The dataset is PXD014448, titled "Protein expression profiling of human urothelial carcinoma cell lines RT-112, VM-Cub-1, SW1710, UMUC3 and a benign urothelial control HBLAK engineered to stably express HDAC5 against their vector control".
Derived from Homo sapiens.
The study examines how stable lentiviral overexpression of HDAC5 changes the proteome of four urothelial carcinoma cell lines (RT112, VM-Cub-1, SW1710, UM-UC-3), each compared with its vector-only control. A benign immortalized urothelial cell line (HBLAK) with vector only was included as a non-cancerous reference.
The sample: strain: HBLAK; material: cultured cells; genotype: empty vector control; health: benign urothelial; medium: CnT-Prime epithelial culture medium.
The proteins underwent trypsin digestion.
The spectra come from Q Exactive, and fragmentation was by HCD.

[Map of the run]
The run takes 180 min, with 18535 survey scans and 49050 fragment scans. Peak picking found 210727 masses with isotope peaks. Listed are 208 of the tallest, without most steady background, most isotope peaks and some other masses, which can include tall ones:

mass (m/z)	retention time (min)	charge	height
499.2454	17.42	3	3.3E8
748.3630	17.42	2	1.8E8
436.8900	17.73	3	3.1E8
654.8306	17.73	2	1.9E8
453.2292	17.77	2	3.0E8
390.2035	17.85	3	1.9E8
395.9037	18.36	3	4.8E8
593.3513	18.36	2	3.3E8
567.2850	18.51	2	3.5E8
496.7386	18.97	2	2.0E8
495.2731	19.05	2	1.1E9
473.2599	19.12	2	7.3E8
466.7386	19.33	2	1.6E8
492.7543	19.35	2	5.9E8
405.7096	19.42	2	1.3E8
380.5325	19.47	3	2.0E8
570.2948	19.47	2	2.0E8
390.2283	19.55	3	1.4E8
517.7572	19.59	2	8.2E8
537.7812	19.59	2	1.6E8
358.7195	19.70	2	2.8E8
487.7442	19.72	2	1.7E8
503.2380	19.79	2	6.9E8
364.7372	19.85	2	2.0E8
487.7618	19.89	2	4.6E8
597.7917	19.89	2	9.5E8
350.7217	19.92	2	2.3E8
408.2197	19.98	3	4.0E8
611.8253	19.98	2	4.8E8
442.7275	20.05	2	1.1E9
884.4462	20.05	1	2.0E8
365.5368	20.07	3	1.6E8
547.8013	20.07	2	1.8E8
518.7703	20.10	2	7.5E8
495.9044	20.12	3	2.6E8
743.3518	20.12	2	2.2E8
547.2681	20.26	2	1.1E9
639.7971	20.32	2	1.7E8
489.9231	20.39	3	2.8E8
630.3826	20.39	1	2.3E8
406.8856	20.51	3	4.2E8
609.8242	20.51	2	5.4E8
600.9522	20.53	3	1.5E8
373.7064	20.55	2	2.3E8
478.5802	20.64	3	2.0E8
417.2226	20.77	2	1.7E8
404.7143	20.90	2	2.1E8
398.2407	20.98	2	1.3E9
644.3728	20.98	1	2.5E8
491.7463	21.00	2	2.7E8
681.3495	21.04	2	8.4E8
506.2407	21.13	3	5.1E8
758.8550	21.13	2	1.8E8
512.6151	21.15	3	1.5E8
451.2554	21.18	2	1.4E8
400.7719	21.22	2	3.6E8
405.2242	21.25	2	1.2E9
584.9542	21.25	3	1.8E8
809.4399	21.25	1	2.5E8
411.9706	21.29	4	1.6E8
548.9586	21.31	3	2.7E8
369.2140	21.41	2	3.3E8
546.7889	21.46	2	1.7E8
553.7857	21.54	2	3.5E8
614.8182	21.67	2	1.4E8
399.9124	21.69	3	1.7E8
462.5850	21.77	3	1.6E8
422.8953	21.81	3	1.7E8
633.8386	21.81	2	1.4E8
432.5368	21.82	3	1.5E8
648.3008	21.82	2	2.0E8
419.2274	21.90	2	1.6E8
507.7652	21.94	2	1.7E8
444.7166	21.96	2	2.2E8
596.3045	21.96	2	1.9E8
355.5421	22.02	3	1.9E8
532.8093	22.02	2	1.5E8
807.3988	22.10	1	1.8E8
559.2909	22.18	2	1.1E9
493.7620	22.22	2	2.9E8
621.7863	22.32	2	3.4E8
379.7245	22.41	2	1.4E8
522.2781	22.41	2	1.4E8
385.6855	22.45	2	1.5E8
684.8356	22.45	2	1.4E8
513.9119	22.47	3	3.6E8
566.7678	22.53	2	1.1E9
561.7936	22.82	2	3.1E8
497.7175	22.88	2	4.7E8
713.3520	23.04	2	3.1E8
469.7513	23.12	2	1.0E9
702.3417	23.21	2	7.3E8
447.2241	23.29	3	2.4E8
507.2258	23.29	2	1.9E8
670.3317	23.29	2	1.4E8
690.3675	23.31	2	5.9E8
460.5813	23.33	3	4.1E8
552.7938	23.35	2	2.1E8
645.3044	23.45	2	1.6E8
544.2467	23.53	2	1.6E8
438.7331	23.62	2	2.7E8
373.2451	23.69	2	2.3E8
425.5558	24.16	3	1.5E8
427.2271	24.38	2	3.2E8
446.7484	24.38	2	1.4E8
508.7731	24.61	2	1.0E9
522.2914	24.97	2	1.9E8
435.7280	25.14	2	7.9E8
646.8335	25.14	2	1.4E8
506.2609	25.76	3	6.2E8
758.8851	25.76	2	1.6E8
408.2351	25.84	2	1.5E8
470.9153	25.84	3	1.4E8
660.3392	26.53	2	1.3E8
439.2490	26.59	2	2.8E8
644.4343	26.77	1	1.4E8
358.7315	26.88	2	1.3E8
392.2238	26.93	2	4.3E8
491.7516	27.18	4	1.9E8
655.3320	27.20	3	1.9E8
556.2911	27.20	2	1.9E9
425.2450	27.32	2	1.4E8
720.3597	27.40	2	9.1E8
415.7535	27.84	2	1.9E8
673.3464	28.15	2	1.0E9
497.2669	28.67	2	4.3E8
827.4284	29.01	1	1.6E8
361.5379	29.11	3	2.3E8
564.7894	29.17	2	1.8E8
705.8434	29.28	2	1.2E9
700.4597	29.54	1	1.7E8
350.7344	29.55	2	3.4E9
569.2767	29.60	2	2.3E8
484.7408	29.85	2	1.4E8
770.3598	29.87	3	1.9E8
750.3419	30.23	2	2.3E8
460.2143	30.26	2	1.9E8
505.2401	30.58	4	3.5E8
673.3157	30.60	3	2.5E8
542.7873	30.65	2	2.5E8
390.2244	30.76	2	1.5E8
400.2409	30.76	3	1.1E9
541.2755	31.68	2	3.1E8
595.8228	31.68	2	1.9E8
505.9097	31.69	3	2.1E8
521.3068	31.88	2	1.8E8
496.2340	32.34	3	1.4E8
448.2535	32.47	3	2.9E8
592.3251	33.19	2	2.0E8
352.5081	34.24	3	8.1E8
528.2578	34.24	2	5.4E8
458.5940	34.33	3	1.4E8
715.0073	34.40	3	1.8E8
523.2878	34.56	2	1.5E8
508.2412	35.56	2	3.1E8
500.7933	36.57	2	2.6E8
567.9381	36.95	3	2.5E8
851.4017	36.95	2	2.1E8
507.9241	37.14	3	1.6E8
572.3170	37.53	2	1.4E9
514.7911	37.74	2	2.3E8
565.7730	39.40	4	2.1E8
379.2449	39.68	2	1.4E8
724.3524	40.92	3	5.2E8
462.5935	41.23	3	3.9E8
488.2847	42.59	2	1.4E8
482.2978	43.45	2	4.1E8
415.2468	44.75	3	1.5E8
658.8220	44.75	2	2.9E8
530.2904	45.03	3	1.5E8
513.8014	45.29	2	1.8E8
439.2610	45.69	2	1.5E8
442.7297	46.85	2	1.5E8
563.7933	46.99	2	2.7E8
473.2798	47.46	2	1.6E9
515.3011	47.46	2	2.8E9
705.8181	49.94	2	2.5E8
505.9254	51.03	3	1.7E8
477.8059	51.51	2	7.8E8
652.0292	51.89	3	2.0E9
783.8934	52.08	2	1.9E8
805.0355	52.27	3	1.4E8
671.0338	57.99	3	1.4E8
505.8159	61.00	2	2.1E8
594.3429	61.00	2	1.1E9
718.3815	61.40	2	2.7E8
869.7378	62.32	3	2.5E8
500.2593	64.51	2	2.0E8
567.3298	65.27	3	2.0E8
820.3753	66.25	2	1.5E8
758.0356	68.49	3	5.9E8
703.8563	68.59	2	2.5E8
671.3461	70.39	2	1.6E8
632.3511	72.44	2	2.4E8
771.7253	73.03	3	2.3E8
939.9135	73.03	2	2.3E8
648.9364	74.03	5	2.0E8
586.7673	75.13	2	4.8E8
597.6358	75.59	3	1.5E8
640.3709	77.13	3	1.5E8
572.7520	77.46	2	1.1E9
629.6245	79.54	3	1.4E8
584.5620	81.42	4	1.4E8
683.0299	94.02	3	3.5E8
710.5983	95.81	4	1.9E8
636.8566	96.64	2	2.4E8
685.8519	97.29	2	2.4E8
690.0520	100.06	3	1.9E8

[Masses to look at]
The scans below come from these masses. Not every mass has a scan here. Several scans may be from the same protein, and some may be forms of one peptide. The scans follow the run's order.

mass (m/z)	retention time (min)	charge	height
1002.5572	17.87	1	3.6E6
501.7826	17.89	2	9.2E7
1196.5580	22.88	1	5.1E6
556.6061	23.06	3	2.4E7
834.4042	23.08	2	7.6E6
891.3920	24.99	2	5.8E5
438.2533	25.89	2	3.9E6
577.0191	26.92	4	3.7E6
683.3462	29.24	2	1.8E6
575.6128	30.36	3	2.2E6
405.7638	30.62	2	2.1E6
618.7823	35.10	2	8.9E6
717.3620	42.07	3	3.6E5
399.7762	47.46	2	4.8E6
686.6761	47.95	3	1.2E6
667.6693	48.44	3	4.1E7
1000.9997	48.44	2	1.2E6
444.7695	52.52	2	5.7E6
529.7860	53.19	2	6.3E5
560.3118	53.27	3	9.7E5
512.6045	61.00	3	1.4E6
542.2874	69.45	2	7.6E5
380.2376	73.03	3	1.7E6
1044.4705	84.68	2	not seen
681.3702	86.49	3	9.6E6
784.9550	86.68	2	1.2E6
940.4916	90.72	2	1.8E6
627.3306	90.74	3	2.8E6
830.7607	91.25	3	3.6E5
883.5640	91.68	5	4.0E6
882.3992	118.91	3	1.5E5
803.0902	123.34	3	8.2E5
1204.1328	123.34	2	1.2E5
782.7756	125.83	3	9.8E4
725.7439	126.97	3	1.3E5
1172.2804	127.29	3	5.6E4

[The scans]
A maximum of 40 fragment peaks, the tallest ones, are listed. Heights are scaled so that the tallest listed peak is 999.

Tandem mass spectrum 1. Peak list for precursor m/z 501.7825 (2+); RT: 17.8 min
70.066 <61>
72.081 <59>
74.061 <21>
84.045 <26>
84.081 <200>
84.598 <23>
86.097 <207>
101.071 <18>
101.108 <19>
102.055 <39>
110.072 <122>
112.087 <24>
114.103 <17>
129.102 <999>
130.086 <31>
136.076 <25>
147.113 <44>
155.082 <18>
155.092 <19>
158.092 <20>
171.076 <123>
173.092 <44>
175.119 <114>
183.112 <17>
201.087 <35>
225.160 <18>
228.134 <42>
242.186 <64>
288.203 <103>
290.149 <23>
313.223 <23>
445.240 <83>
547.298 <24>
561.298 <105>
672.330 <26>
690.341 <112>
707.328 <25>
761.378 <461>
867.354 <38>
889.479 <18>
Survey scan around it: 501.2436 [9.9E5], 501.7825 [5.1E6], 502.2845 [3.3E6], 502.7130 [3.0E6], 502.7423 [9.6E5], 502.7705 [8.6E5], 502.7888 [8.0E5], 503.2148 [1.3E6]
Suggested sequence: LKAEGSEIR (secure)
Protein: Protein disulfide-isomerase (P4HB, P07237)
Peak identities: 84.05 (E-H2O immonium) | 84.08 (K-NH3 immonium) | 86.10 (L/I immonium) | 101.11 (K immonium) | 102.06 (E immonium) | 112.09 (R-NH3 immonium) | 158.09 (y(1)-NH3+) | 175.12 (y(1)+) | 225.16 (b(2)-NH3+) | 242.19 (b(2)+) | 288.20 (y(2)+) | 313.22 (b(3)+) | 445.24 (y(8)++) | 561.30 (y(5)+) | 672.33 (y(6)-H2O+) | 690.34 (y(6)+) | 761.38 (y(7)+) | 889.48 (y(8)+)

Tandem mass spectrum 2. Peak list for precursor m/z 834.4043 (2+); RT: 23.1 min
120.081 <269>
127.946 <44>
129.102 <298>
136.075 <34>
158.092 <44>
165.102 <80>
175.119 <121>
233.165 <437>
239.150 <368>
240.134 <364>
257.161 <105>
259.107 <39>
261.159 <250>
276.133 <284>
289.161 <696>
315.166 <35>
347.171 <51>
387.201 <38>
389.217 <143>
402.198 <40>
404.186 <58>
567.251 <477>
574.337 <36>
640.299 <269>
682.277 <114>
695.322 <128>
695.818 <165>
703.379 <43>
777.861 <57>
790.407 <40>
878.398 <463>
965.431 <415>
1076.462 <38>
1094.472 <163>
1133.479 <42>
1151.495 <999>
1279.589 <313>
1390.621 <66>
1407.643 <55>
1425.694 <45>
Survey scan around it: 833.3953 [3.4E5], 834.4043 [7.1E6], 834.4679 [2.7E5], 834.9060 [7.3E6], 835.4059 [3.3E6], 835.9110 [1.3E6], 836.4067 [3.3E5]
Suggested sequence: IFQKGESPVDYDGGR (secure)
Protein: Protein disulfide-isomerase A6 (PDIA6, Q15084)
Peak identities: 120.08 (F immonium) | 136.08 (Y immonium) | 158.09 (y(1)-NH3+) | 175.12 (y(1)+) | 233.17 (a(2)+) | 257.16 (int(QK)) | 261.16 (b(2)+) | 276.13 (int(FQ)) | 289.16 (y(3)+) | 315.17 (int(KGE)) | 389.22 (b(3)+) | 402.20 (int(KGES)) | 404.19 (y(4)+) | 567.25 (y(5)+) | 574.34 (b(5)+) | 640.30 (y(12)++) | 682.28 (y(6)+) | 695.32 (y(13)-H2O++) | 695.82 (y(13)-NH3++) | 703.38 (b(6)+) | 777.86 (y(14)++) | 790.41 (b(7)+) | 878.40 (y(8)+) | 965.43 (y(9)+) | 1076.46 (y(10)-H2O+) | 1094.47 (y(10)+) | 1133.48 (y(11)-H2O+) | 1151.50 (y(11)+) | 1279.59 (y(12)+) | 1390.62 (y(13)-NH3+) | 1407.64 (y(13)+)

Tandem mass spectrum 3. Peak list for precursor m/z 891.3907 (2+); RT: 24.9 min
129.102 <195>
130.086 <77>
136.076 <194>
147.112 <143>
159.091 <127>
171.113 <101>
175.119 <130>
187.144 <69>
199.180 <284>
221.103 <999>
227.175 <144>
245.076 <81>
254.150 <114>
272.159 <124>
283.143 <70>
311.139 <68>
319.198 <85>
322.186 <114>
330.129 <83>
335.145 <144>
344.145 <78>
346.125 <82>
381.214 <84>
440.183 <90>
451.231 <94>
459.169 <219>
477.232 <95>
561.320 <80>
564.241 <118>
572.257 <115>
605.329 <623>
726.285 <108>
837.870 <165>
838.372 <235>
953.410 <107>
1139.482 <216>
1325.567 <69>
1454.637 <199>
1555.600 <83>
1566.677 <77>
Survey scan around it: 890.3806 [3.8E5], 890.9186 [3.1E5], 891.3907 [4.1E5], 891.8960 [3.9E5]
Suggested sequence: ILDDWGETC[Carbamidomethyl]KGC[Carbamidomethyl]AEK (probable)
Protein: Mesencephalic astrocyte-derived neurotrophic factor (MANF, P55145)
Peak identities: 129.10 (y(1)-H2O+) | 130.09 (y(1)-NH3+) | 147.11 (y(1)+) | 159.09 (W immonium) | 199.18 (a(2)+) | 227.18 (b(2)+) | 344.15 (int(LDD)) | 564.24 (y(5)+) | 953.41 (y(8)+) | 1139.48 (y(10)+) | 1325.57 (y(11)+) | 1555.60 (y(13)+)

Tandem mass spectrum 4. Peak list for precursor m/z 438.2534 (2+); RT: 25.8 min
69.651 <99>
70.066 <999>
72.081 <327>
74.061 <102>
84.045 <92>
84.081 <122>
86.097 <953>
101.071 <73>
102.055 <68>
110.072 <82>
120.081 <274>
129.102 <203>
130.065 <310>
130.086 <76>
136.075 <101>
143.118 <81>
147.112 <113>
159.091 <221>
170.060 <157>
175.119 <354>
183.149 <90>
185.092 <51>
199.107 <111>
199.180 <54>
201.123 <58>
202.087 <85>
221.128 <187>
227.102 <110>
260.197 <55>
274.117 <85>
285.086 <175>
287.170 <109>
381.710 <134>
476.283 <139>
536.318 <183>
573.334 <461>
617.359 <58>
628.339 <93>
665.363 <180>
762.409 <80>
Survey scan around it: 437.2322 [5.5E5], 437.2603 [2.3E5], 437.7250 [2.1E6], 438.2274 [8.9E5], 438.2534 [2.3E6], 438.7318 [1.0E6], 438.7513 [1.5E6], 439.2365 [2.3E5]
Suggested sequence: LPEYVVR (probable)
Protein: Macrophage-stimulating protein receptor (MST1R, Q04912)
Peak identities: 70.07 (P immonium) | 72.08 (V immonium) | 84.05 (E-H2O immonium) | 86.10 (L/I immonium) | 102.06 (E immonium) | 136.08 (Y immonium) | 175.12 (y(1)+) | 183.15 (a(2)+) | 199.11 (int(PE-CO)) | 227.10 (int(PE)) | 381.71 (y(6)++) | 536.32 (y(4)+) | 665.36 (y(5)+) | 762.41 (y(6)+)

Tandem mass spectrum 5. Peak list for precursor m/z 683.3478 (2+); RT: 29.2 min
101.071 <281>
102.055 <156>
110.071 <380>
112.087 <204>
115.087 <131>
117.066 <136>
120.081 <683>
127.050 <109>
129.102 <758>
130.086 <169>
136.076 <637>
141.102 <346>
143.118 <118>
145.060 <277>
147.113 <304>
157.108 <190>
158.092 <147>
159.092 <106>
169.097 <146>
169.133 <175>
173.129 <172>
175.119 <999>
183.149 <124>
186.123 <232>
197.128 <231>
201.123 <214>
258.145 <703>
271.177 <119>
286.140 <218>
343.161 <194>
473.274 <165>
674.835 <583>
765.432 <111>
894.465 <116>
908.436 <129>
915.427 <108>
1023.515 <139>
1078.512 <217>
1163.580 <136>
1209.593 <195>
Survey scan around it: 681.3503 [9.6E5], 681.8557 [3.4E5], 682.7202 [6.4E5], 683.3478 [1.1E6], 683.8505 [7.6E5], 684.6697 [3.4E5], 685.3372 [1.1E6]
Suggested sequence: RWEEVQSYIR (secure)
Protein: Kinectin (KTN1, Q86UP2)
Peak identities: 101.07 (Q immonium) | 102.06 (E immonium) | 112.09 (R-NH3 immonium) | 136.08 (Y immonium) | 157.11 (y(1)-H2O+) | 158.09 (y(1)-NH3+) | 159.09 (W immonium) | 175.12 (y(1)+) | 271.18 (y(2)-NH3+) | 674.84 (prec-NH3++) | 765.43 (y(6)+) | 894.47 (y(7)+) | 915.43 (b(7)+) | 1023.52 (y(8)+) | 1078.51 (b(8)+) | 1209.59 (y(9)+)

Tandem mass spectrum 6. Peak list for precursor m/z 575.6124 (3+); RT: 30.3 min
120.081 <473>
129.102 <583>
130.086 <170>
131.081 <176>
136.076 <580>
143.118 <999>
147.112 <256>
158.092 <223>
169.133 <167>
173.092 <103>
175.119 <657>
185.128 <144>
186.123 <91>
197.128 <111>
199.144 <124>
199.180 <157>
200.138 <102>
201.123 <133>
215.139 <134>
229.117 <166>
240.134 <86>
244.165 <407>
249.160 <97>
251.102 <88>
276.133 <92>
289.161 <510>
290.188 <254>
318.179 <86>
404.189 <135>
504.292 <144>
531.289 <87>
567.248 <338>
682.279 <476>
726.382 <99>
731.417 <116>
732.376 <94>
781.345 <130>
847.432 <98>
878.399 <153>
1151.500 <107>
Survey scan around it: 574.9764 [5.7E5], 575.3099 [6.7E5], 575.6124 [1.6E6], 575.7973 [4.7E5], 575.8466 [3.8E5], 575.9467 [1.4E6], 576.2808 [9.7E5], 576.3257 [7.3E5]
Relative to scan 2, this peptide measures about 57.02 Da heavier. The peaks in common include scan 2's y(1)+, y(3)+, y(4)+, y(5)+, y(6)+, y(8)+ and y(11)+. Moved by the same mass: that scan's b(2)+ to 318.18, b(7)+ to 847.43.
Suggested sequence: [Carbamidomethyl]-IFQKGESPVDYDGGR (favoured)
Protein: Protein disulfide-isomerase A6 (PDIA6, Q15084), if the peptide is right
Peak identities: 120.08 (F immonium) | 136.08 (Y immonium) | 143.12 (a(1)+) | 158.09 (y(1)-NH3+) | 169.13 (int(PV-CO)) | 175.12 (y(1)+) | 186.12 (int(KG)) | 197.13 (int(PV)) | 276.13 (int(FQ)) | 289.16 (y(3)+) | 290.19 (a(2)+) | 318.18 (b(2)+) | 404.19 (y(4)+) | 567.25 (y(5)+) | 682.28 (y(6)+) | 781.35 (y(7)+) | 847.43 (b(7)+) | 878.40 (y(8)+) | 1151.50 (y(11)+)

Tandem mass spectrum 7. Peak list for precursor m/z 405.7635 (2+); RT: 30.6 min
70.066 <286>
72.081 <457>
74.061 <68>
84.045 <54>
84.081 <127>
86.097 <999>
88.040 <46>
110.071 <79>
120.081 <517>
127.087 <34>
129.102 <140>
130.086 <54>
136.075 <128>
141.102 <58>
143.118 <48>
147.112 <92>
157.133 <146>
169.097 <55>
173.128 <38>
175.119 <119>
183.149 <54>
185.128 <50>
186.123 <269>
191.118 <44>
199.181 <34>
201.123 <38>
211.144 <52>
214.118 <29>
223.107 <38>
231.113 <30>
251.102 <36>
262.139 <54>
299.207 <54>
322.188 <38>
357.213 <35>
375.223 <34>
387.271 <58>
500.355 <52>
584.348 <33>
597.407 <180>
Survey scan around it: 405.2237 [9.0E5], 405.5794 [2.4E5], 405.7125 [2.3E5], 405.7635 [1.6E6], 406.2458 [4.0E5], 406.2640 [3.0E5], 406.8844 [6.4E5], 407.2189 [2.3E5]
Suggested sequence: NVPLVIR (probable)
Protein: Protocadherin Fat 1 (FAT1, Q14517)
Peak identities: 70.07 (P immonium) | 72.08 (V immonium) | 86.10 (L/I immonium) | 175.12 (y(1)+) | 183.15 (int(PL-CO)) | 186.12 (a(2)+) | 211.14 (int(PL)) | 214.12 (b(2)+) | 299.21 (y(5)++) | 387.27 (y(3)+) | 500.36 (y(4)+) | 597.41 (y(5)+)

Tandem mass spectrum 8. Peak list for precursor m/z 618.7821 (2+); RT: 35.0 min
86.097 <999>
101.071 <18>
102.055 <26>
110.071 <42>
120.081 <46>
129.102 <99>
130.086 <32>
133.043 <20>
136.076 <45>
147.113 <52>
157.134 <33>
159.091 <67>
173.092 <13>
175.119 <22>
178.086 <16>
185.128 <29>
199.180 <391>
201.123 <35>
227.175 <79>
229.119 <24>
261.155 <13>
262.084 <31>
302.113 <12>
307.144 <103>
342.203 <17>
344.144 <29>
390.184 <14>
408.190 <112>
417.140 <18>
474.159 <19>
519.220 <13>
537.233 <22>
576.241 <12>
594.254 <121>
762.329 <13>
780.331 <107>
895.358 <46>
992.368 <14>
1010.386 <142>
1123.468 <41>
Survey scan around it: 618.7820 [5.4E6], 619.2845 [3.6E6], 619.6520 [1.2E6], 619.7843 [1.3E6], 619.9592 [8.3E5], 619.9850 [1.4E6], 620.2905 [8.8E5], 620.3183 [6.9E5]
Compared with scan 3, this peptide measures about 545.22 Da lighter. Recurring here: scan 3's b(2)+ and y(1)+. Moved by the same mass: scan 3's y(8)+ to 408.19 (y(3)+ here), y(10)+ to 594.25 (y(5)+ here), y(11)+ to 780.33 (y(6)+ here), y(13)+ to 1010.39 (y(8)+ here).
Suggested sequence: ILDDWGETC[Carbamidomethyl]K (secure)
Protein: Mesencephalic astrocyte-derived neurotrophic factor (MANF, P55145)
Peak identities: 86.10 (L/I immonium) | 102.06 (E immonium) | 129.10 (y(1)-H2O+) | 130.09 (y(1)-NH3+) | 133.04 (C(cam) immonium) | 147.11 (y(1)+) | 159.09 (W immonium) | 199.18 (a(2)+) | 201.12 (int(LD-CO)) | 227.18 (b(2)+) | 229.12 (int(LD)) | 262.08 (int(TC[Carbamidomethyl])) | 302.11 (int(DW)) | 307.14 (y(2)+) | 342.20 (b(3)+) | 344.14 (int(LDD)) | 390.18 (y(3)-H2O+) | 408.19 (y(3)+) | 417.14 (int(DDW)) | 474.16 (int(DDWG)) | 519.22 (y(4)-H2O+) | 537.23 (y(4)+) | 576.24 (y(5)-H2O+) | 594.25 (y(5)+) | 762.33 (y(6)-H2O+) | 780.33 (y(6)+) | 895.36 (y(7)+) | 992.37 (y(8)-H2O+) | 1010.39 (y(8)+) | 1123.47 (y(9)+)

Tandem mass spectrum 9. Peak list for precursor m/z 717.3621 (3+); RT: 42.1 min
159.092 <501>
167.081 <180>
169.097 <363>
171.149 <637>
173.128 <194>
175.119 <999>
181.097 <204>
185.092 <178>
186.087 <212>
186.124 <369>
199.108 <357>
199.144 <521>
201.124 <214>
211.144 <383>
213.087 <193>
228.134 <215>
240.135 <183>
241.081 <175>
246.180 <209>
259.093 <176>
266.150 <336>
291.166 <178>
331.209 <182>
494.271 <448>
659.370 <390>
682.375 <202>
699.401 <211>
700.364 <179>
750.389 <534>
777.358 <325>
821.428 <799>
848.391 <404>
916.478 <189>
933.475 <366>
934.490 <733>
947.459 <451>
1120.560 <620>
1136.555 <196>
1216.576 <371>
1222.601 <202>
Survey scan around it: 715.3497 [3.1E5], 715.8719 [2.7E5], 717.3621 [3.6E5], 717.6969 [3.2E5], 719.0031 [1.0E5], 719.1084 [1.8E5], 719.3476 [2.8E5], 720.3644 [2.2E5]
Suggested sequence: LAKVDATE[Carbamidomethyl]ESDLAQQYGVR (outside chance) or LAKVDATEE[Carbamidomethyl]SDLAQQYGVR (outside chance) or [Carbamidomethyl]-LAKVDATEESDLAQQYGVR (outside chance)
The doubt is over which residue is modified.
Protein: Protein disulfide-isomerase (P4HB, P07237), if the peptide is right
Peak identities for the leading candidate: 175.12 (y(1)+) | 291.17 (b(6)-NH3++) | 331.21 (y(3)+) | 494.27 (y(4)+) | 682.38 (b(7)-NH3+) | 699.40 (b(7)+) | 750.39 (y(6)+) | 821.43 (y(7)+) | 1136.56 (y(10)+) | 1216.58 (b(11)+)

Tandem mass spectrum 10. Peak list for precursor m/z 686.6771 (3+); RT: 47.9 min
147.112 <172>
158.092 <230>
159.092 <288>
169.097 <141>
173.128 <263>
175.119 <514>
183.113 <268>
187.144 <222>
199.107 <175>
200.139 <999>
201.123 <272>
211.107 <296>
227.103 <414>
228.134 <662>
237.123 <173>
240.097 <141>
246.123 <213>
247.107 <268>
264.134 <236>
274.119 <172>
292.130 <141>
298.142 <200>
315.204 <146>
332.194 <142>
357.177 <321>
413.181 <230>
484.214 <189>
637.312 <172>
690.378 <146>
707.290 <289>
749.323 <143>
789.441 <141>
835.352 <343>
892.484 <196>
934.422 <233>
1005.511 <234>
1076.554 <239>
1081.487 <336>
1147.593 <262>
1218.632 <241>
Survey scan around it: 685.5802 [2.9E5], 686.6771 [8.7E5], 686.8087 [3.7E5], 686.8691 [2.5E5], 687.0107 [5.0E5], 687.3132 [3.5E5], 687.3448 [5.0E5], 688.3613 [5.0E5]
Suggested sequence: NLEPEWAAAASEVK[Carbamidomethyl]EQTK (uncertain) or NLEPEWAAAASEVKE[Carbamidomethyl]QTK (outside chance)
The doubt is over which residue is modified.
Protein: Protein disulfide-isomerase A6 (PDIA6, Q15084), if the peptide is right
Peak identities for the leading candidate: 147.11 (y(1)+) | 159.09 (W immonium) | 200.14 (a(2)+) | 211.11 (b(2)-NH3+) | 228.13 (b(2)+) | 357.18 (b(3)+) | 413.18 (int(PEW)) | 690.38 (y(5)+) | 789.44 (y(6)+) | 1005.51 (y(8)+) | 1076.55 (y(9)+) | 1147.59 (y(10)+) | 1218.63 (y(11)+)

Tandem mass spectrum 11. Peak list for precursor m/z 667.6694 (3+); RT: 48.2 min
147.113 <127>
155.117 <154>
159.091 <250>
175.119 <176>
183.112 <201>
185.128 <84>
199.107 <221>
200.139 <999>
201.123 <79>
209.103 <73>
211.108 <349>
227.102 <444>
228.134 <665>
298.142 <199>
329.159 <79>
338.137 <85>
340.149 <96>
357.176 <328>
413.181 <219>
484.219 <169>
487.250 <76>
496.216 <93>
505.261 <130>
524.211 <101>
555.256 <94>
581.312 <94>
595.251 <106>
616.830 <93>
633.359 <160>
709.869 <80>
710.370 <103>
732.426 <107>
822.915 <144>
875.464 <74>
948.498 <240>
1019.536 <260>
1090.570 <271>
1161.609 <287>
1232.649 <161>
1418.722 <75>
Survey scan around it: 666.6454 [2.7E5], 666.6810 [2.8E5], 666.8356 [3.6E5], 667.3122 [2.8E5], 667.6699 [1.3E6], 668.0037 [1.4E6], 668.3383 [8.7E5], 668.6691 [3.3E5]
Suggested sequence: NLEPEWAAAASEVKEQTK (secure)
Protein: Protein disulfide-isomerase A6 (PDIA6, Q15084)
Peak identities: 147.11 (y(1)+) | 159.09 (W immonium) | 199.11 (int(EP-CO)) | 200.14 (a(2)+) | 211.11 (b(2)-NH3+) | 227.10 (int(EP)) | 228.13 (b(2)+) | 329.16 (int(WAA)) | 340.15 (b(3)-NH3+) | 357.18 (b(3)+) | 413.18 (int(PEW)) | 484.22 (int(PEWA)) | 487.25 (y(4)-H2O+) | 505.26 (y(4)+) | 555.26 (int(PEWAA)) | 581.31 (y(11)++) | 616.83 (y(12)++) | 633.36 (y(5)+) | 709.87 (y(13)++) | 710.37 (y(13)++ 13C) | 732.43 (y(6)+) | 822.92 (y(15)++) | 948.50 (y(8)+) | 1019.54 (y(9)+) | 1090.57 (y(10)+) | 1161.61 (y(11)+) | 1232.65 (y(12)+) | 1418.72 (y(13)+)

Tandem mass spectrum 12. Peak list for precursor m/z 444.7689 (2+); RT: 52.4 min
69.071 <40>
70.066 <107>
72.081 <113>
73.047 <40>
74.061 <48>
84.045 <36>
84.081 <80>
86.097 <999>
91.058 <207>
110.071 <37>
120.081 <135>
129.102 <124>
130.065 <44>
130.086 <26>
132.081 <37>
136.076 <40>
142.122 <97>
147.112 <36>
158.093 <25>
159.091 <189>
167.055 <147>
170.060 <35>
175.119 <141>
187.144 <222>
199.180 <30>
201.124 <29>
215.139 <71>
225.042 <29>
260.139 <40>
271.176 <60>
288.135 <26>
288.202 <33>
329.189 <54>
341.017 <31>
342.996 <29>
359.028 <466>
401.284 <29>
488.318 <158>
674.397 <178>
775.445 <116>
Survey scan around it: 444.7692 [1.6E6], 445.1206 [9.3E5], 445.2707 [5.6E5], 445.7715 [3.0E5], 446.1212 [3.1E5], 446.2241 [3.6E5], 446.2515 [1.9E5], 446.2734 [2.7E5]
Suggested sequence: ITWSIIR (secure)
Protein: V-type proton ATPase catalytic subunit A (ATP6V1A, P38606)
Peak identities: 74.06 (T immonium) | 86.10 (L/I immonium) | 158.09 (y(1)-NH3+) | 159.09 (W immonium) | 175.12 (y(1)+) | 187.14 (a(2)+) | 201.12 (int(SI)) | 215.14 (b(2)+) | 260.14 (int(TW-CO)) | 271.18 (y(2)-NH3+) | 288.14 (int(TW)) | 288.20 (y(2)+) | 329.19 (y(5)-NH3++) | 401.28 (y(3)+) | 488.32 (y(4)+) | 674.40 (y(5)+) | 775.45 (y(6)+)

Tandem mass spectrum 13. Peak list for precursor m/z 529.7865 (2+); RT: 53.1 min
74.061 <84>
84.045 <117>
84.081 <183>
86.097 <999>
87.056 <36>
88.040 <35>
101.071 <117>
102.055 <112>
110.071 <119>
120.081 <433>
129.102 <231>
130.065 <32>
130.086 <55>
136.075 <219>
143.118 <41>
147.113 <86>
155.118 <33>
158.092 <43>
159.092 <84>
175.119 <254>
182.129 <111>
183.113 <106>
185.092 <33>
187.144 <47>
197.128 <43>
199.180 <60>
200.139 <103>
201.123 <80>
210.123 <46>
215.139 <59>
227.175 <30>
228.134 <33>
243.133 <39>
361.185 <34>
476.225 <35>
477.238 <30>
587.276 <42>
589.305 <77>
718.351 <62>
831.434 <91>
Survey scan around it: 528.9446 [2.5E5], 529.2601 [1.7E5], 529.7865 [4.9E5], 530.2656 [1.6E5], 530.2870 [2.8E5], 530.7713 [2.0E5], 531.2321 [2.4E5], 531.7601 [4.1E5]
Suggested sequence: QVLELWDR (secure)
Protein: Transmembrane protein 245 (TMEM245, Q9H330)
Peak identities: 84.05 (E-H2O immonium) | 86.10 (L/I immonium) | 88.04 (D immonium) | 101.07 (a(1)+) | 102.06 (E immonium) | 158.09 (y(1)-NH3+) | 159.09 (W immonium) | 175.12 (y(1)+) | 200.14 (a(2)+) | 210.12 (b(2)-H2O+) | 215.14 (int(LE-CO)) | 228.13 (b(2)+) | 243.13 (int(LE)) | 476.23 (y(3)+) | 589.31 (y(4)+) | 718.35 (y(5)+) | 831.43 (y(6)+)

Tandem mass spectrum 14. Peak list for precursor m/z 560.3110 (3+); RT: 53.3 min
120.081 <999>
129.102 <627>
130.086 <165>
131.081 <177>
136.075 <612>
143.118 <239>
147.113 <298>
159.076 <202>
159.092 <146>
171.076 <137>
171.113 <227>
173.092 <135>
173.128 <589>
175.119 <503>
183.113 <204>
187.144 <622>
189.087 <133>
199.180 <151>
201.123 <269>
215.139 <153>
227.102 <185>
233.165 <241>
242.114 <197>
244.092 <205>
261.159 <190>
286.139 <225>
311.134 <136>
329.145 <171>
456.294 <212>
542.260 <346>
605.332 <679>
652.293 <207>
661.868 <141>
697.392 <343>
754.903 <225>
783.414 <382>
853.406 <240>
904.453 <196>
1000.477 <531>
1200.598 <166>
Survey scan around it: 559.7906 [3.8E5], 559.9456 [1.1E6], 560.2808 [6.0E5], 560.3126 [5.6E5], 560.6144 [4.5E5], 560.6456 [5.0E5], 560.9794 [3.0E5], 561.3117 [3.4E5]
Suggested sequence: LGDALPEEIREPALR (secure)
Protein: Kinetochore-associated protein NSL1 homolog (NSL1, Q96IY1)
Peak identities: 143.12 (a(2)+) | 171.11 (b(2)+) | 175.12 (y(1)+) | 244.09 (int(GDA)) | 286.14 (b(3)+) | 456.29 (y(4)+) | 605.33 (y(10)++) | 661.87 (y(11)++) | 697.39 (y(12)++) | 754.90 (y(13)++) | 783.41 (y(14)++)

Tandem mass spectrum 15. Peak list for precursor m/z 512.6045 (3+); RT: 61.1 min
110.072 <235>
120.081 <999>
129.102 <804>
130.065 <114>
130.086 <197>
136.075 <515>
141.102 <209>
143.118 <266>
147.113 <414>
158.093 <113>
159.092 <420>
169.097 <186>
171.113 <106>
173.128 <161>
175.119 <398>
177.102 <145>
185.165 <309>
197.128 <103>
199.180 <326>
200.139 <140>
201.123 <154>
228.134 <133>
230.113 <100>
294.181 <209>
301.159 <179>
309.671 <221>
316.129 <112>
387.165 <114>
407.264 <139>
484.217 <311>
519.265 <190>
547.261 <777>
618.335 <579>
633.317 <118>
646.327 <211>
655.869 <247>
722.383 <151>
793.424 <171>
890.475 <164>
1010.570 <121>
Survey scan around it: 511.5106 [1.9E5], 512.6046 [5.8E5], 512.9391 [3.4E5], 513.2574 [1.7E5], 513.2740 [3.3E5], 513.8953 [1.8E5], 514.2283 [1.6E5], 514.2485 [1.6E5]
Suggested sequence: FRENVPAWEIFK (secure)
Protein: RNA helicase aquarius (AQR, O60306)
Peak identities: 120.08 (F immonium) | 129.10 (y(1)-H2O+) | 130.09 (y(1)-NH3+) | 147.11 (y(1)+) | 159.09 (W immonium) | 294.18 (y(2)+) | 387.17 (int(AWE)) | 407.26 (y(3)+) | 484.22 (int(PAWE)) | 519.27 (a(4)+) | 547.26 (b(4)+) | 618.34 (a(5)+) | 646.33 (b(5)+) | 722.38 (y(5)+) | 793.42 (y(6)+) | 890.48 (y(7)+)

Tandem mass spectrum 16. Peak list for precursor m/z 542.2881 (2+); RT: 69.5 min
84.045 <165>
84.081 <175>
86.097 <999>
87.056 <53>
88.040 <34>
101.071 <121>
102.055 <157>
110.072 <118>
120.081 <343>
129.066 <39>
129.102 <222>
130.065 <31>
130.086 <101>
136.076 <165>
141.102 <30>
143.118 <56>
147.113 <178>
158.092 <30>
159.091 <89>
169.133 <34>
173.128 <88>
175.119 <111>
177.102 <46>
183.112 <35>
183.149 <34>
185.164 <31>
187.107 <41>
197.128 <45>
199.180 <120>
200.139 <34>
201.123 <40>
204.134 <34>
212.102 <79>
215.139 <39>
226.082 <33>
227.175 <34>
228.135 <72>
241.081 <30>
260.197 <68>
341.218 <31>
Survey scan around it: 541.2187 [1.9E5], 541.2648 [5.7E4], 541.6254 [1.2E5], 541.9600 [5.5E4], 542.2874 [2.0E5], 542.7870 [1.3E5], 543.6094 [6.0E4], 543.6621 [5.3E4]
Suggested sequence: [Gln->pyro-Glu]-QNEELNLLK (probable)
Protein: Kinectin (KTN1, Q86UP2)
Peak identities: 84.05 (a(1)+) | 84.08 (K-NH3 immonium) | 86.10 (L/I immonium) | 87.06 (N immonium) | 101.07 (Q immonium) | 102.06 (E immonium) | 129.10 (y(1)-H2O+) | 130.09 (y(1)-NH3+) | 147.11 (y(1)+) | 226.08 (b(2)+) | 260.20 (y(2)+) | 341.22 (int(LNL))

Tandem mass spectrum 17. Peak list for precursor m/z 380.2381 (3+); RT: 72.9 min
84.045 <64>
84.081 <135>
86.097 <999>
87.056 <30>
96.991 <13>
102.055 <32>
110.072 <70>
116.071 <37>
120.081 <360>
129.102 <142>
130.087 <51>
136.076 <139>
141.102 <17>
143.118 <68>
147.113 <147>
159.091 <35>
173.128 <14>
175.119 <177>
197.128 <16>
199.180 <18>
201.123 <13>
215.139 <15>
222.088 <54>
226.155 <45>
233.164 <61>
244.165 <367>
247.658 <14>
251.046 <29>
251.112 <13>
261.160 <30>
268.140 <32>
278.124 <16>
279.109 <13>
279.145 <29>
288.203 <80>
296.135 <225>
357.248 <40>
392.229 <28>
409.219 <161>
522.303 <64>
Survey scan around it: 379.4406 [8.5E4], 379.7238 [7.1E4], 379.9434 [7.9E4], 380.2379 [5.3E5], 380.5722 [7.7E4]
Suggested sequence: [Carbamidomethyl]-THILLFLPK (uncertain) or TH[Carbamidomethyl]ILLFLPK (outside chance)
The doubt is over which residue is modified.
Protein: Protein disulfide-isomerase (P4HB, P07237), if the peptide is right
Peak identities for the leading candidate: 84.08 (K-NH3 immonium) | 86.10 (L/I immonium) | 110.07 (H immonium) | 120.08 (F immonium) | 129.10 (y(1)-H2O+) | 130.09 (y(1)-NH3+) | 147.11 (y(1)+) | 226.16 (y(2)-H2O+) | 233.16 (int(LF-CO)) | 244.17 (y(2)+) | 261.16 (int(LF)) | 268.14 (a(2)+) | 278.12 (b(2)-H2O+) | 296.14 (b(2)+) | 357.25 (y(3)+) | 409.22 (b(3)+) | 522.30 (b(4)+)

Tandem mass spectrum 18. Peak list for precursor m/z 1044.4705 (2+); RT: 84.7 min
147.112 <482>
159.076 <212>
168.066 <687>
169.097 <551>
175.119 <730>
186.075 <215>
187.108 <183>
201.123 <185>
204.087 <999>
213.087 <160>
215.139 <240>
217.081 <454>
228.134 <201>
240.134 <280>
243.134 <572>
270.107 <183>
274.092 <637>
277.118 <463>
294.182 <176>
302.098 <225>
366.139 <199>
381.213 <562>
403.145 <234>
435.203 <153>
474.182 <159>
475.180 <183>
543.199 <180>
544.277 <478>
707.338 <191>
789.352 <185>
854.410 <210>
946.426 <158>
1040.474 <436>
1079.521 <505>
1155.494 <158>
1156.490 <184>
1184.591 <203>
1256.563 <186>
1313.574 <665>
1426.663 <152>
Suggested sequence: VSATDADIGTN[Deamidated]GEFYYSFK as its M+2 isotope (probable)
Protein: Protocadherin Fat 1 (FAT1, Q14517)
Peak identities: 147.11 (y(1)+) | 169.10 (b(2)-H2O+) | 187.11 (b(2)+) | 240.13 (b(3)-H2O+) | 294.18 (y(2)+) | 302.10 (int(DAD)) | 381.21 (y(3)+) | 403.15 (int(TDAD)) | 544.28 (y(4)+) | 707.34 (y(5)+) | 854.41 (y(6)+) | 1040.47 (y(8)+) | 1155.49 (y(9)+) | 1156.49 (y(9)+ 13C) | 1256.56 (y(10)+) | 1313.57 (y(11)+) | 1426.66 (y(12)+)

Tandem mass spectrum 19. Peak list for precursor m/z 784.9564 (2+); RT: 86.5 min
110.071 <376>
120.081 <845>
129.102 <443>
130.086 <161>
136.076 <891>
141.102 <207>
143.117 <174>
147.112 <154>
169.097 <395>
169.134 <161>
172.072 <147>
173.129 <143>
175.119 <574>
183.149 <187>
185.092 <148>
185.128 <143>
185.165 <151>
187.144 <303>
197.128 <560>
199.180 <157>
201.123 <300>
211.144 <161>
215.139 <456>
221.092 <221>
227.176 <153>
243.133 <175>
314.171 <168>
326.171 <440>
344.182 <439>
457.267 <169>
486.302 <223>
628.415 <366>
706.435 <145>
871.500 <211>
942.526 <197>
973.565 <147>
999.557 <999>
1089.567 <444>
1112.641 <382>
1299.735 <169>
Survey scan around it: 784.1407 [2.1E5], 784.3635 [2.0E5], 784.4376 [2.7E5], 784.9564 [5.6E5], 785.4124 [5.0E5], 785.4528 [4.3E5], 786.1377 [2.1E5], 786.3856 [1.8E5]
Suggested sequence: LTELLGAQDGALLVR (secure)
Protein: Tumor necrosis factor receptor superfamily member 6B (TNFRSF6B, O95407)
Peak identities: 175.12 (y(1)+) | 185.13 (int(AL)) | 187.14 (a(2)+) | 197.13 (b(2)-H2O+) | 199.18 (int(LL-CO)) | 215.14 (b(2)+) | 227.18 (int(LL)) | 243.13 (int(EL)) | 326.17 (b(3)-H2O+) | 344.18 (b(3)+) | 457.27 (b(4)+) | 628.42 (y(6)+) | 871.50 (y(8)+) | 999.56 (y(10)+) | 1112.64 (y(11)+)

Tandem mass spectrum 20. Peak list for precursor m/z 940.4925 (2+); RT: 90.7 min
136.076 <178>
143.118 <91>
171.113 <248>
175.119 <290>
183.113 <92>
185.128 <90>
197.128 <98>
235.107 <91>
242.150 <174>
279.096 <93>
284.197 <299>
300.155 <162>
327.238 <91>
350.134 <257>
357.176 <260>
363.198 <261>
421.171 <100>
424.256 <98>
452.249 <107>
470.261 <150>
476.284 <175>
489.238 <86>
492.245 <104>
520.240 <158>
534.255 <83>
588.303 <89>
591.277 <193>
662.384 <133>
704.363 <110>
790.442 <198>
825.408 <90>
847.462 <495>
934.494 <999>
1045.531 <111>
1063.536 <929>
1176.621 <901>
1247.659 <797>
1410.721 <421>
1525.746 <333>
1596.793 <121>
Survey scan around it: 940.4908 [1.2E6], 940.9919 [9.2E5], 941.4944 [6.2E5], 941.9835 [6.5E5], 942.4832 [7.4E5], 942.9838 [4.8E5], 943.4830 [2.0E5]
Suggested sequence: IGLADYALESGGASVISTR (secure)
Protein: SUN domain-containing protein 2 (SUN2, Q9UH99)
Peak identities: 136.08 (Y immonium) | 143.12 (a(2)+) | 171.11 (b(2)+) | 175.12 (y(1)+) | 185.13 (int(LA)) | 235.11 (int(YA)) | 242.15 (int(GLA)) | 279.10 (int(DY)) | 284.20 (b(3)+) | 300.16 (int(LAD)) | 350.13 (int(ADY)) | 357.18 (int(GLAD)) | 363.20 (y(3)+) | 421.17 (int(ADYA)) | 452.25 (b(5)-H2O+) | 470.26 (b(5)+) | 476.28 (y(4)+) | 662.38 (y(6)+) | 704.36 (b(7)+) | 790.44 (y(8)+) | 847.46 (y(9)+) | 934.49 (y(10)+) | 1045.53 (y(11)-H2O+) | 1063.54 (y(11)+) | 1176.62 (y(12)+) | 1247.66 (y(13)+) | 1410.72 (y(14)+) | 1525.75 (y(15)+) | 1596.79 (y(16)+)

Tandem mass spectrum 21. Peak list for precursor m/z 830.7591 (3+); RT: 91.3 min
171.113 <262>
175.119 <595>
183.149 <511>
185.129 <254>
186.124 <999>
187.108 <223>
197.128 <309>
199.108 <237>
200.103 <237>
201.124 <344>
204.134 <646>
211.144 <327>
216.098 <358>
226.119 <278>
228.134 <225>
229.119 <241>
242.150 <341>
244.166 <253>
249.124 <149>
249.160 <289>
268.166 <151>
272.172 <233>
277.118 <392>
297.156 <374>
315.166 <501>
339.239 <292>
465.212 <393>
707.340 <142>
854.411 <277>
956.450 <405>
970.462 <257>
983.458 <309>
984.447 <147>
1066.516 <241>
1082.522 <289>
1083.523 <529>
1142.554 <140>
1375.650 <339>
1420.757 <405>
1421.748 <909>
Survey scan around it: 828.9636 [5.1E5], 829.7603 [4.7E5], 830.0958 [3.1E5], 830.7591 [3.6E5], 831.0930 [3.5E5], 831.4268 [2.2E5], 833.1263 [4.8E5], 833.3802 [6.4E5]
Suggested sequence: LQDNVREDLYEAADKWVAAVGK (uncertain)
Protein: Prostaglandin E synthase 2 (PTGES2, Q9H7Z7), if the peptide is right
Peak identities: 186.12 (y(2)-H2O+) | 187.11 (y(2)-NH3+) | 204.13 (y(2)+) | 242.15 (b(2)+) | 970.46 (b(8)+) | 1066.52 (b(9)-NH3+) | 1375.65 (b(11)+)

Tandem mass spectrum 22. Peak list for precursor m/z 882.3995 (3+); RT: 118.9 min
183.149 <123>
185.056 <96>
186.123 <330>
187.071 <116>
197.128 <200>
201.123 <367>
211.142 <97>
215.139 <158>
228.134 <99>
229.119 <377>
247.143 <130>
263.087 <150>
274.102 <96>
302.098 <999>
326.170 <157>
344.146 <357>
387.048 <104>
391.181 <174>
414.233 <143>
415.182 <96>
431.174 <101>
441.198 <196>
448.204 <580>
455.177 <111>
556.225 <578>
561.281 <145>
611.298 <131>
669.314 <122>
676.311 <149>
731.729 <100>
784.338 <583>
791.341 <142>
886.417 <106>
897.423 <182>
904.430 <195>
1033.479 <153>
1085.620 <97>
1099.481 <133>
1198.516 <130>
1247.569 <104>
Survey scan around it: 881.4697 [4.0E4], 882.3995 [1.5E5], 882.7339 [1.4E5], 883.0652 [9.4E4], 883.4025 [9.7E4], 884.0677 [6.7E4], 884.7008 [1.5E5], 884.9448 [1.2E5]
Suggested sequence: DGELPVEDDIDLSDVELDDLGKDE (secure)
Protein: Protein disulfide-isomerase A6 (PDIA6, Q15084)
Peak identities: 183.15 (int(LP-CO)) | 186.12 (int(GK)) | 187.07 (int(GE)) | 197.13 (int(PV)) | 201.12 (int(LS)) | 211.14 (int(LP)) | 229.12 (int(VE)) | 263.09 (y(2)+) | 274.10 (a(3)+) | 302.10 (b(3)+) | 326.17 (int(PVE)) | 344.15 (int(VED)) | 391.18 (y(3)+) | 414.23 (int(DLGK)) | 415.18 (b(4)+) | 431.17 (y(4)-NH3+) | 441.20 (int(PVED)) | 448.20 (y(4)+) | 556.23 (int(PVEDD)) | 561.28 (y(5)+) | 611.30 (b(6)+) | 676.31 (y(6)+) | 791.34 (y(7)+) | 886.42 (y(8)-H2O+) | 904.43 (y(8)+) | 1033.48 (y(9)+) | 1198.52 (b(11)+) | 1247.57 (y(11)+)

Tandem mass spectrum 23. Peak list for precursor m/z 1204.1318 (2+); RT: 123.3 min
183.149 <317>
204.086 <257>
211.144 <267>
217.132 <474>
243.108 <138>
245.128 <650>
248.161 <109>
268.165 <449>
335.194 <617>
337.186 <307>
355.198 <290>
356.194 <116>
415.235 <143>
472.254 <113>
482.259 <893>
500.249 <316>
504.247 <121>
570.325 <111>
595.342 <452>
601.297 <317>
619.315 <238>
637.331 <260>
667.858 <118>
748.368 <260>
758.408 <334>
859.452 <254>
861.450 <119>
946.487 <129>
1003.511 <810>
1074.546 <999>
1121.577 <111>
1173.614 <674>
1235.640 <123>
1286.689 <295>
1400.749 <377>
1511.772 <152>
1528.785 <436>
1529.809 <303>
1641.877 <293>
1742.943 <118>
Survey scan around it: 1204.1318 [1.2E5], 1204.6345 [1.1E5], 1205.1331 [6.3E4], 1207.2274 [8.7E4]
Suggested sequence: FPLGSYTIQNIVAGSTYLFSTK (secure)
Protein: Leucyl-cystinyl aminopeptidase (LNPEP, Q9UIQ6)
Peak identities: 183.15 (int(PL-CO)) | 211.14 (int(PL)) | 217.13 (a(2)+) | 243.11 (int(QN)) | 245.13 (b(2)+) | 248.16 (y(2)+) | 268.17 (int(PLG)) | 335.19 (y(3)+) | 355.20 (int(PLGS)) | 356.19 (int(IQN)) | 415.24 (b(4)+) | 482.26 (y(4)+) | 595.34 (y(5)+) | 748.37 (b(7)-H2O+) | 758.41 (y(6)+) | 859.45 (y(7)+) | 861.45 (b(8)-H2O+) | 946.49 (y(8)+) | 1003.51 (y(9)+) | 1074.55 (y(10)+) | 1121.58 (b(10)+) | 1173.61 (y(11)+) | 1286.69 (y(12)+) | 1400.75 (y(13)+) | 1511.77 (y(14)-NH3+) | 1528.79 (y(14)+) | 1641.88 (y(15)+) | 1742.94 (y(16)+)

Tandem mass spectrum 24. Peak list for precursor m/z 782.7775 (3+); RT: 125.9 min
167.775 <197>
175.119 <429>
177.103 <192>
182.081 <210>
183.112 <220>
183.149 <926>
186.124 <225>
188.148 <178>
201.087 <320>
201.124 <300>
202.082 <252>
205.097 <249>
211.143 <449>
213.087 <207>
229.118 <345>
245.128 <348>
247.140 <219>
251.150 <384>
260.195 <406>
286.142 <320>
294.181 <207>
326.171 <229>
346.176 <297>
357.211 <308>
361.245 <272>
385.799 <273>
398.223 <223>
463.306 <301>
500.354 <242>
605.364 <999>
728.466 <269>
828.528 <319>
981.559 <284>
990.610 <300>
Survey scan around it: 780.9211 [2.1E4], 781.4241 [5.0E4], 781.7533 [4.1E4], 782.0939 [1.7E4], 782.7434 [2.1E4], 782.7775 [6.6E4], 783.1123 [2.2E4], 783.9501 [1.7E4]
Suggested sequence: unknown

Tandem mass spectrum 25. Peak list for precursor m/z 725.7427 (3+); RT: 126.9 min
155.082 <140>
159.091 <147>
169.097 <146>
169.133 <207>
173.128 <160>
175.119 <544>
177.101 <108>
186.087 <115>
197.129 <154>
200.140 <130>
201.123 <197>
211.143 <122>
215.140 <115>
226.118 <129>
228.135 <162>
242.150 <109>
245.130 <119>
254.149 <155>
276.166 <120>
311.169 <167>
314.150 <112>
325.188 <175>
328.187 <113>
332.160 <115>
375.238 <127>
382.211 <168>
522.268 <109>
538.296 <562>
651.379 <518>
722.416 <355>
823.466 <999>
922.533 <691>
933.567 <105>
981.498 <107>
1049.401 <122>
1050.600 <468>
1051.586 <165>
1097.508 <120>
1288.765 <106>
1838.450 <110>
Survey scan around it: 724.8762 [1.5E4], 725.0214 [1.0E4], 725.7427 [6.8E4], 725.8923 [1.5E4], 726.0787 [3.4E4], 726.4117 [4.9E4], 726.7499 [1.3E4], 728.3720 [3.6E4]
Suggested sequence: VDLFNGLLGPVQVTALYVTR (secure)
Protein: Macrophage-stimulating protein receptor (MST1R, Q04912)
Peak identities: 155.08 (int(GP)) | 169.13 (int(PV-CO)) | 173.13 (int(VT-CO)) | 175.12 (y(1)+) | 197.13 (int(PV)) | 200.14 (int(VQ-CO)) | 201.12 (int(VT)) | 228.14 (int(VQ)) | 254.15 (int(GPV)) | 276.17 (y(2)+) | 325.19 (int(PVQ)) | 328.19 (b(3)+) | 375.24 (y(3)+) | 382.21 (int(GPVQ)) | 538.30 (y(4)+) | 651.38 (y(5)+) | 722.42 (y(6)+) | 823.47 (y(7)+) | 922.53 (y(8)+) | 1050.60 (y(9)+)

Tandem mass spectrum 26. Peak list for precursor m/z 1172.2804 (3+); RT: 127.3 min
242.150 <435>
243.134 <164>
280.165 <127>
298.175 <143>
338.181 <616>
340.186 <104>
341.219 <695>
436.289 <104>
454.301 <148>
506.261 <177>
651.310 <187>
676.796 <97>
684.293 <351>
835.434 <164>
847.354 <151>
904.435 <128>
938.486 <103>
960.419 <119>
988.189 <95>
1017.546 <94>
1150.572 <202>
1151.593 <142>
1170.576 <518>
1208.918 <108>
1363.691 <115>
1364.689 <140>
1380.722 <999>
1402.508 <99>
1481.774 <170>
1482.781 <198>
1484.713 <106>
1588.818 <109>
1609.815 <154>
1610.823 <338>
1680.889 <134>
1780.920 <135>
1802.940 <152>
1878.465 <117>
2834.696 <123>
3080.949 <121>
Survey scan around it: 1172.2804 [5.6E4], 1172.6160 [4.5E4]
Suggested sequence: QLVLPPNLNDLASLDQTAGATPLPILYSGSDYR as its M+2 isotope (uncertain) or QLVLPPNLN[Deamidated]DLASLDQTAGATPLPILYSGSDYR as its M+1 isotope (outside chance) or QLVLPPN[Deamidated]LNDLASLDQTAGATPLPILYSGSDYR as its M+1 isotope (outside chance)
Deamidation and a 13C precursor both add about 1 Da.
Protein: Macrophage-stimulating protein receptor (MST1R, Q04912)
Peak identities for the leading candidate: 242.15 (b(2)+) | 338.18 (y(2)+) | 341.22 (b(3)+) | 436.29 (b(4)-H2O+) | 454.30 (b(4)+) | 651.31 (int(PPNLND)) | 684.29 (y(6)+) | 847.35 (y(7)+) | 1170.58 (y(10)+) | 1363.69 (y(12)-NH3+) | 1364.69 (y(12)-NH3+ 13C) | 1380.72 (y(12)+) | 1481.77 (y(13)+) | 1482.78 (y(13)+ 13C) | 1609.82 (y(15)+) | 1610.82 (y(15)+ 13C)

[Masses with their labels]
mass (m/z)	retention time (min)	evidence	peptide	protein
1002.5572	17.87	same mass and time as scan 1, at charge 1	LKAEGSEIR	P4HB
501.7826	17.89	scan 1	LKAEGSEIR	P4HB
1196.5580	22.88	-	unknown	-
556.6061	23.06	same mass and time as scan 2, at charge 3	IFQKGESPVDYDGGR	PDIA6
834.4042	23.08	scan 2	IFQKGESPVDYDGGR	PDIA6
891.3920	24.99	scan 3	ILDDWGETC[Carbamidomethyl]KGC[Carbamidomethyl]AEK	MANF
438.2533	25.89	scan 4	LPEYVVR	MST1R
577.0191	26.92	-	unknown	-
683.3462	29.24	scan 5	RWEEVQSYIR	KTN1
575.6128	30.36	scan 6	[Carbamidomethyl]-IFQKGESPVDYDGGR (uncertain)	PDIA6, if the peptide is right
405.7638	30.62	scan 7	NVPLVIR	FAT1
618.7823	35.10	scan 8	ILDDWGETC[Carbamidomethyl]K	MANF
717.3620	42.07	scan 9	LAKVDATE[Carbamidomethyl]ESDLAQQYGVR (only a guess)	P4HB, if the peptide is right
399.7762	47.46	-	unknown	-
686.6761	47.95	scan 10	NLEPEWAAAASEVK[Carbamidomethyl]EQTK (uncertain)	PDIA6, if the peptide is right
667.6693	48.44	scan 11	NLEPEWAAAASEVKEQTK	PDIA6
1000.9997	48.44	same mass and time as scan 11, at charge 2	NLEPEWAAAASEVKEQTK	PDIA6
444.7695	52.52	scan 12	ITWSIIR	ATP6V1A
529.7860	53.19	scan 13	QVLELWDR	TMEM245
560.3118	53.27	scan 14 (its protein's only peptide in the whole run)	LGDALPEEIREPALR	NSL1 (rests on one peptide)
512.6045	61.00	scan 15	FRENVPAWEIFK	AQR
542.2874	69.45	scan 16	[Gln->pyro-Glu]-QNEELNLLK	KTN1
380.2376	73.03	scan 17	[Carbamidomethyl]-THILLFLPK (uncertain)	P4HB, if the peptide is right
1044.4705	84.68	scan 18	VSATDADIGTN[Deamidated]GEFYYSFK as its M+2 isotope	FAT1
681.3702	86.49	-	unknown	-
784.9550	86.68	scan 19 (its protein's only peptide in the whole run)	LTELLGAQDGALLVR	TNFRSF6B (rests on one peptide)
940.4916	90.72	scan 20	IGLADYALESGGASVISTR	SUN2
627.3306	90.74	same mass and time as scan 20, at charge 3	IGLADYALESGGASVISTR	SUN2
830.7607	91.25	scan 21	LQDNVREDLYEAADKWVAAVGK (uncertain)	PTGES2, if the peptide is right
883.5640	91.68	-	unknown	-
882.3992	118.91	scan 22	DGELPVEDDIDLSDVELDDLGKDE	PDIA6
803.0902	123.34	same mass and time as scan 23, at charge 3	FPLGSYTIQNIVAGSTYLFSTK	LNPEP
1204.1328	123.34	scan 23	FPLGSYTIQNIVAGSTYLFSTK	LNPEP
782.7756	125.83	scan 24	unknown	-
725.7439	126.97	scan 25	VDLFNGLLGPVQVTALYVTR	MST1R
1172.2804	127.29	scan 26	QLVLPPNLNDLASLDQTAGATPLPILYSGSDYR as its M+2 isotope (uncertain)	MST1R

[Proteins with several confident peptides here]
- Scans 2, 11 and 22: 3 peptides of Protein disulfide-isomerase A6 (PDIA6, Q15084). These scans cover residues 195-212, 242-256 and 416-439 of its 440 residues. Scans 6 and 10 may belong here too.
- Scans 3 and 8: 2 peptides of Mesencephalic astrocyte-derived neurotrophic factor (MANF, P55145). These scans cover residues 143-157 of its 182 residues.
- Scans 4, 25 and 26: 3 peptides of Macrophage-stimulating protein receptor (MST1R, Q04912). These scans cover residues 436-455, 826-832 and 986-1018 of its 1400 residues.
- Scans 5 and 16: 2 peptides of Kinectin (KTN1, Q86UP2). These scans cover residues 496-505 and 1251-1259 of its 1357 residues.
- Scans 7 and 18: 2 peptides of Protocadherin Fat 1 (FAT1, Q14517). These scans cover residues 171-189 and 1789-1795 of its 4588 residues.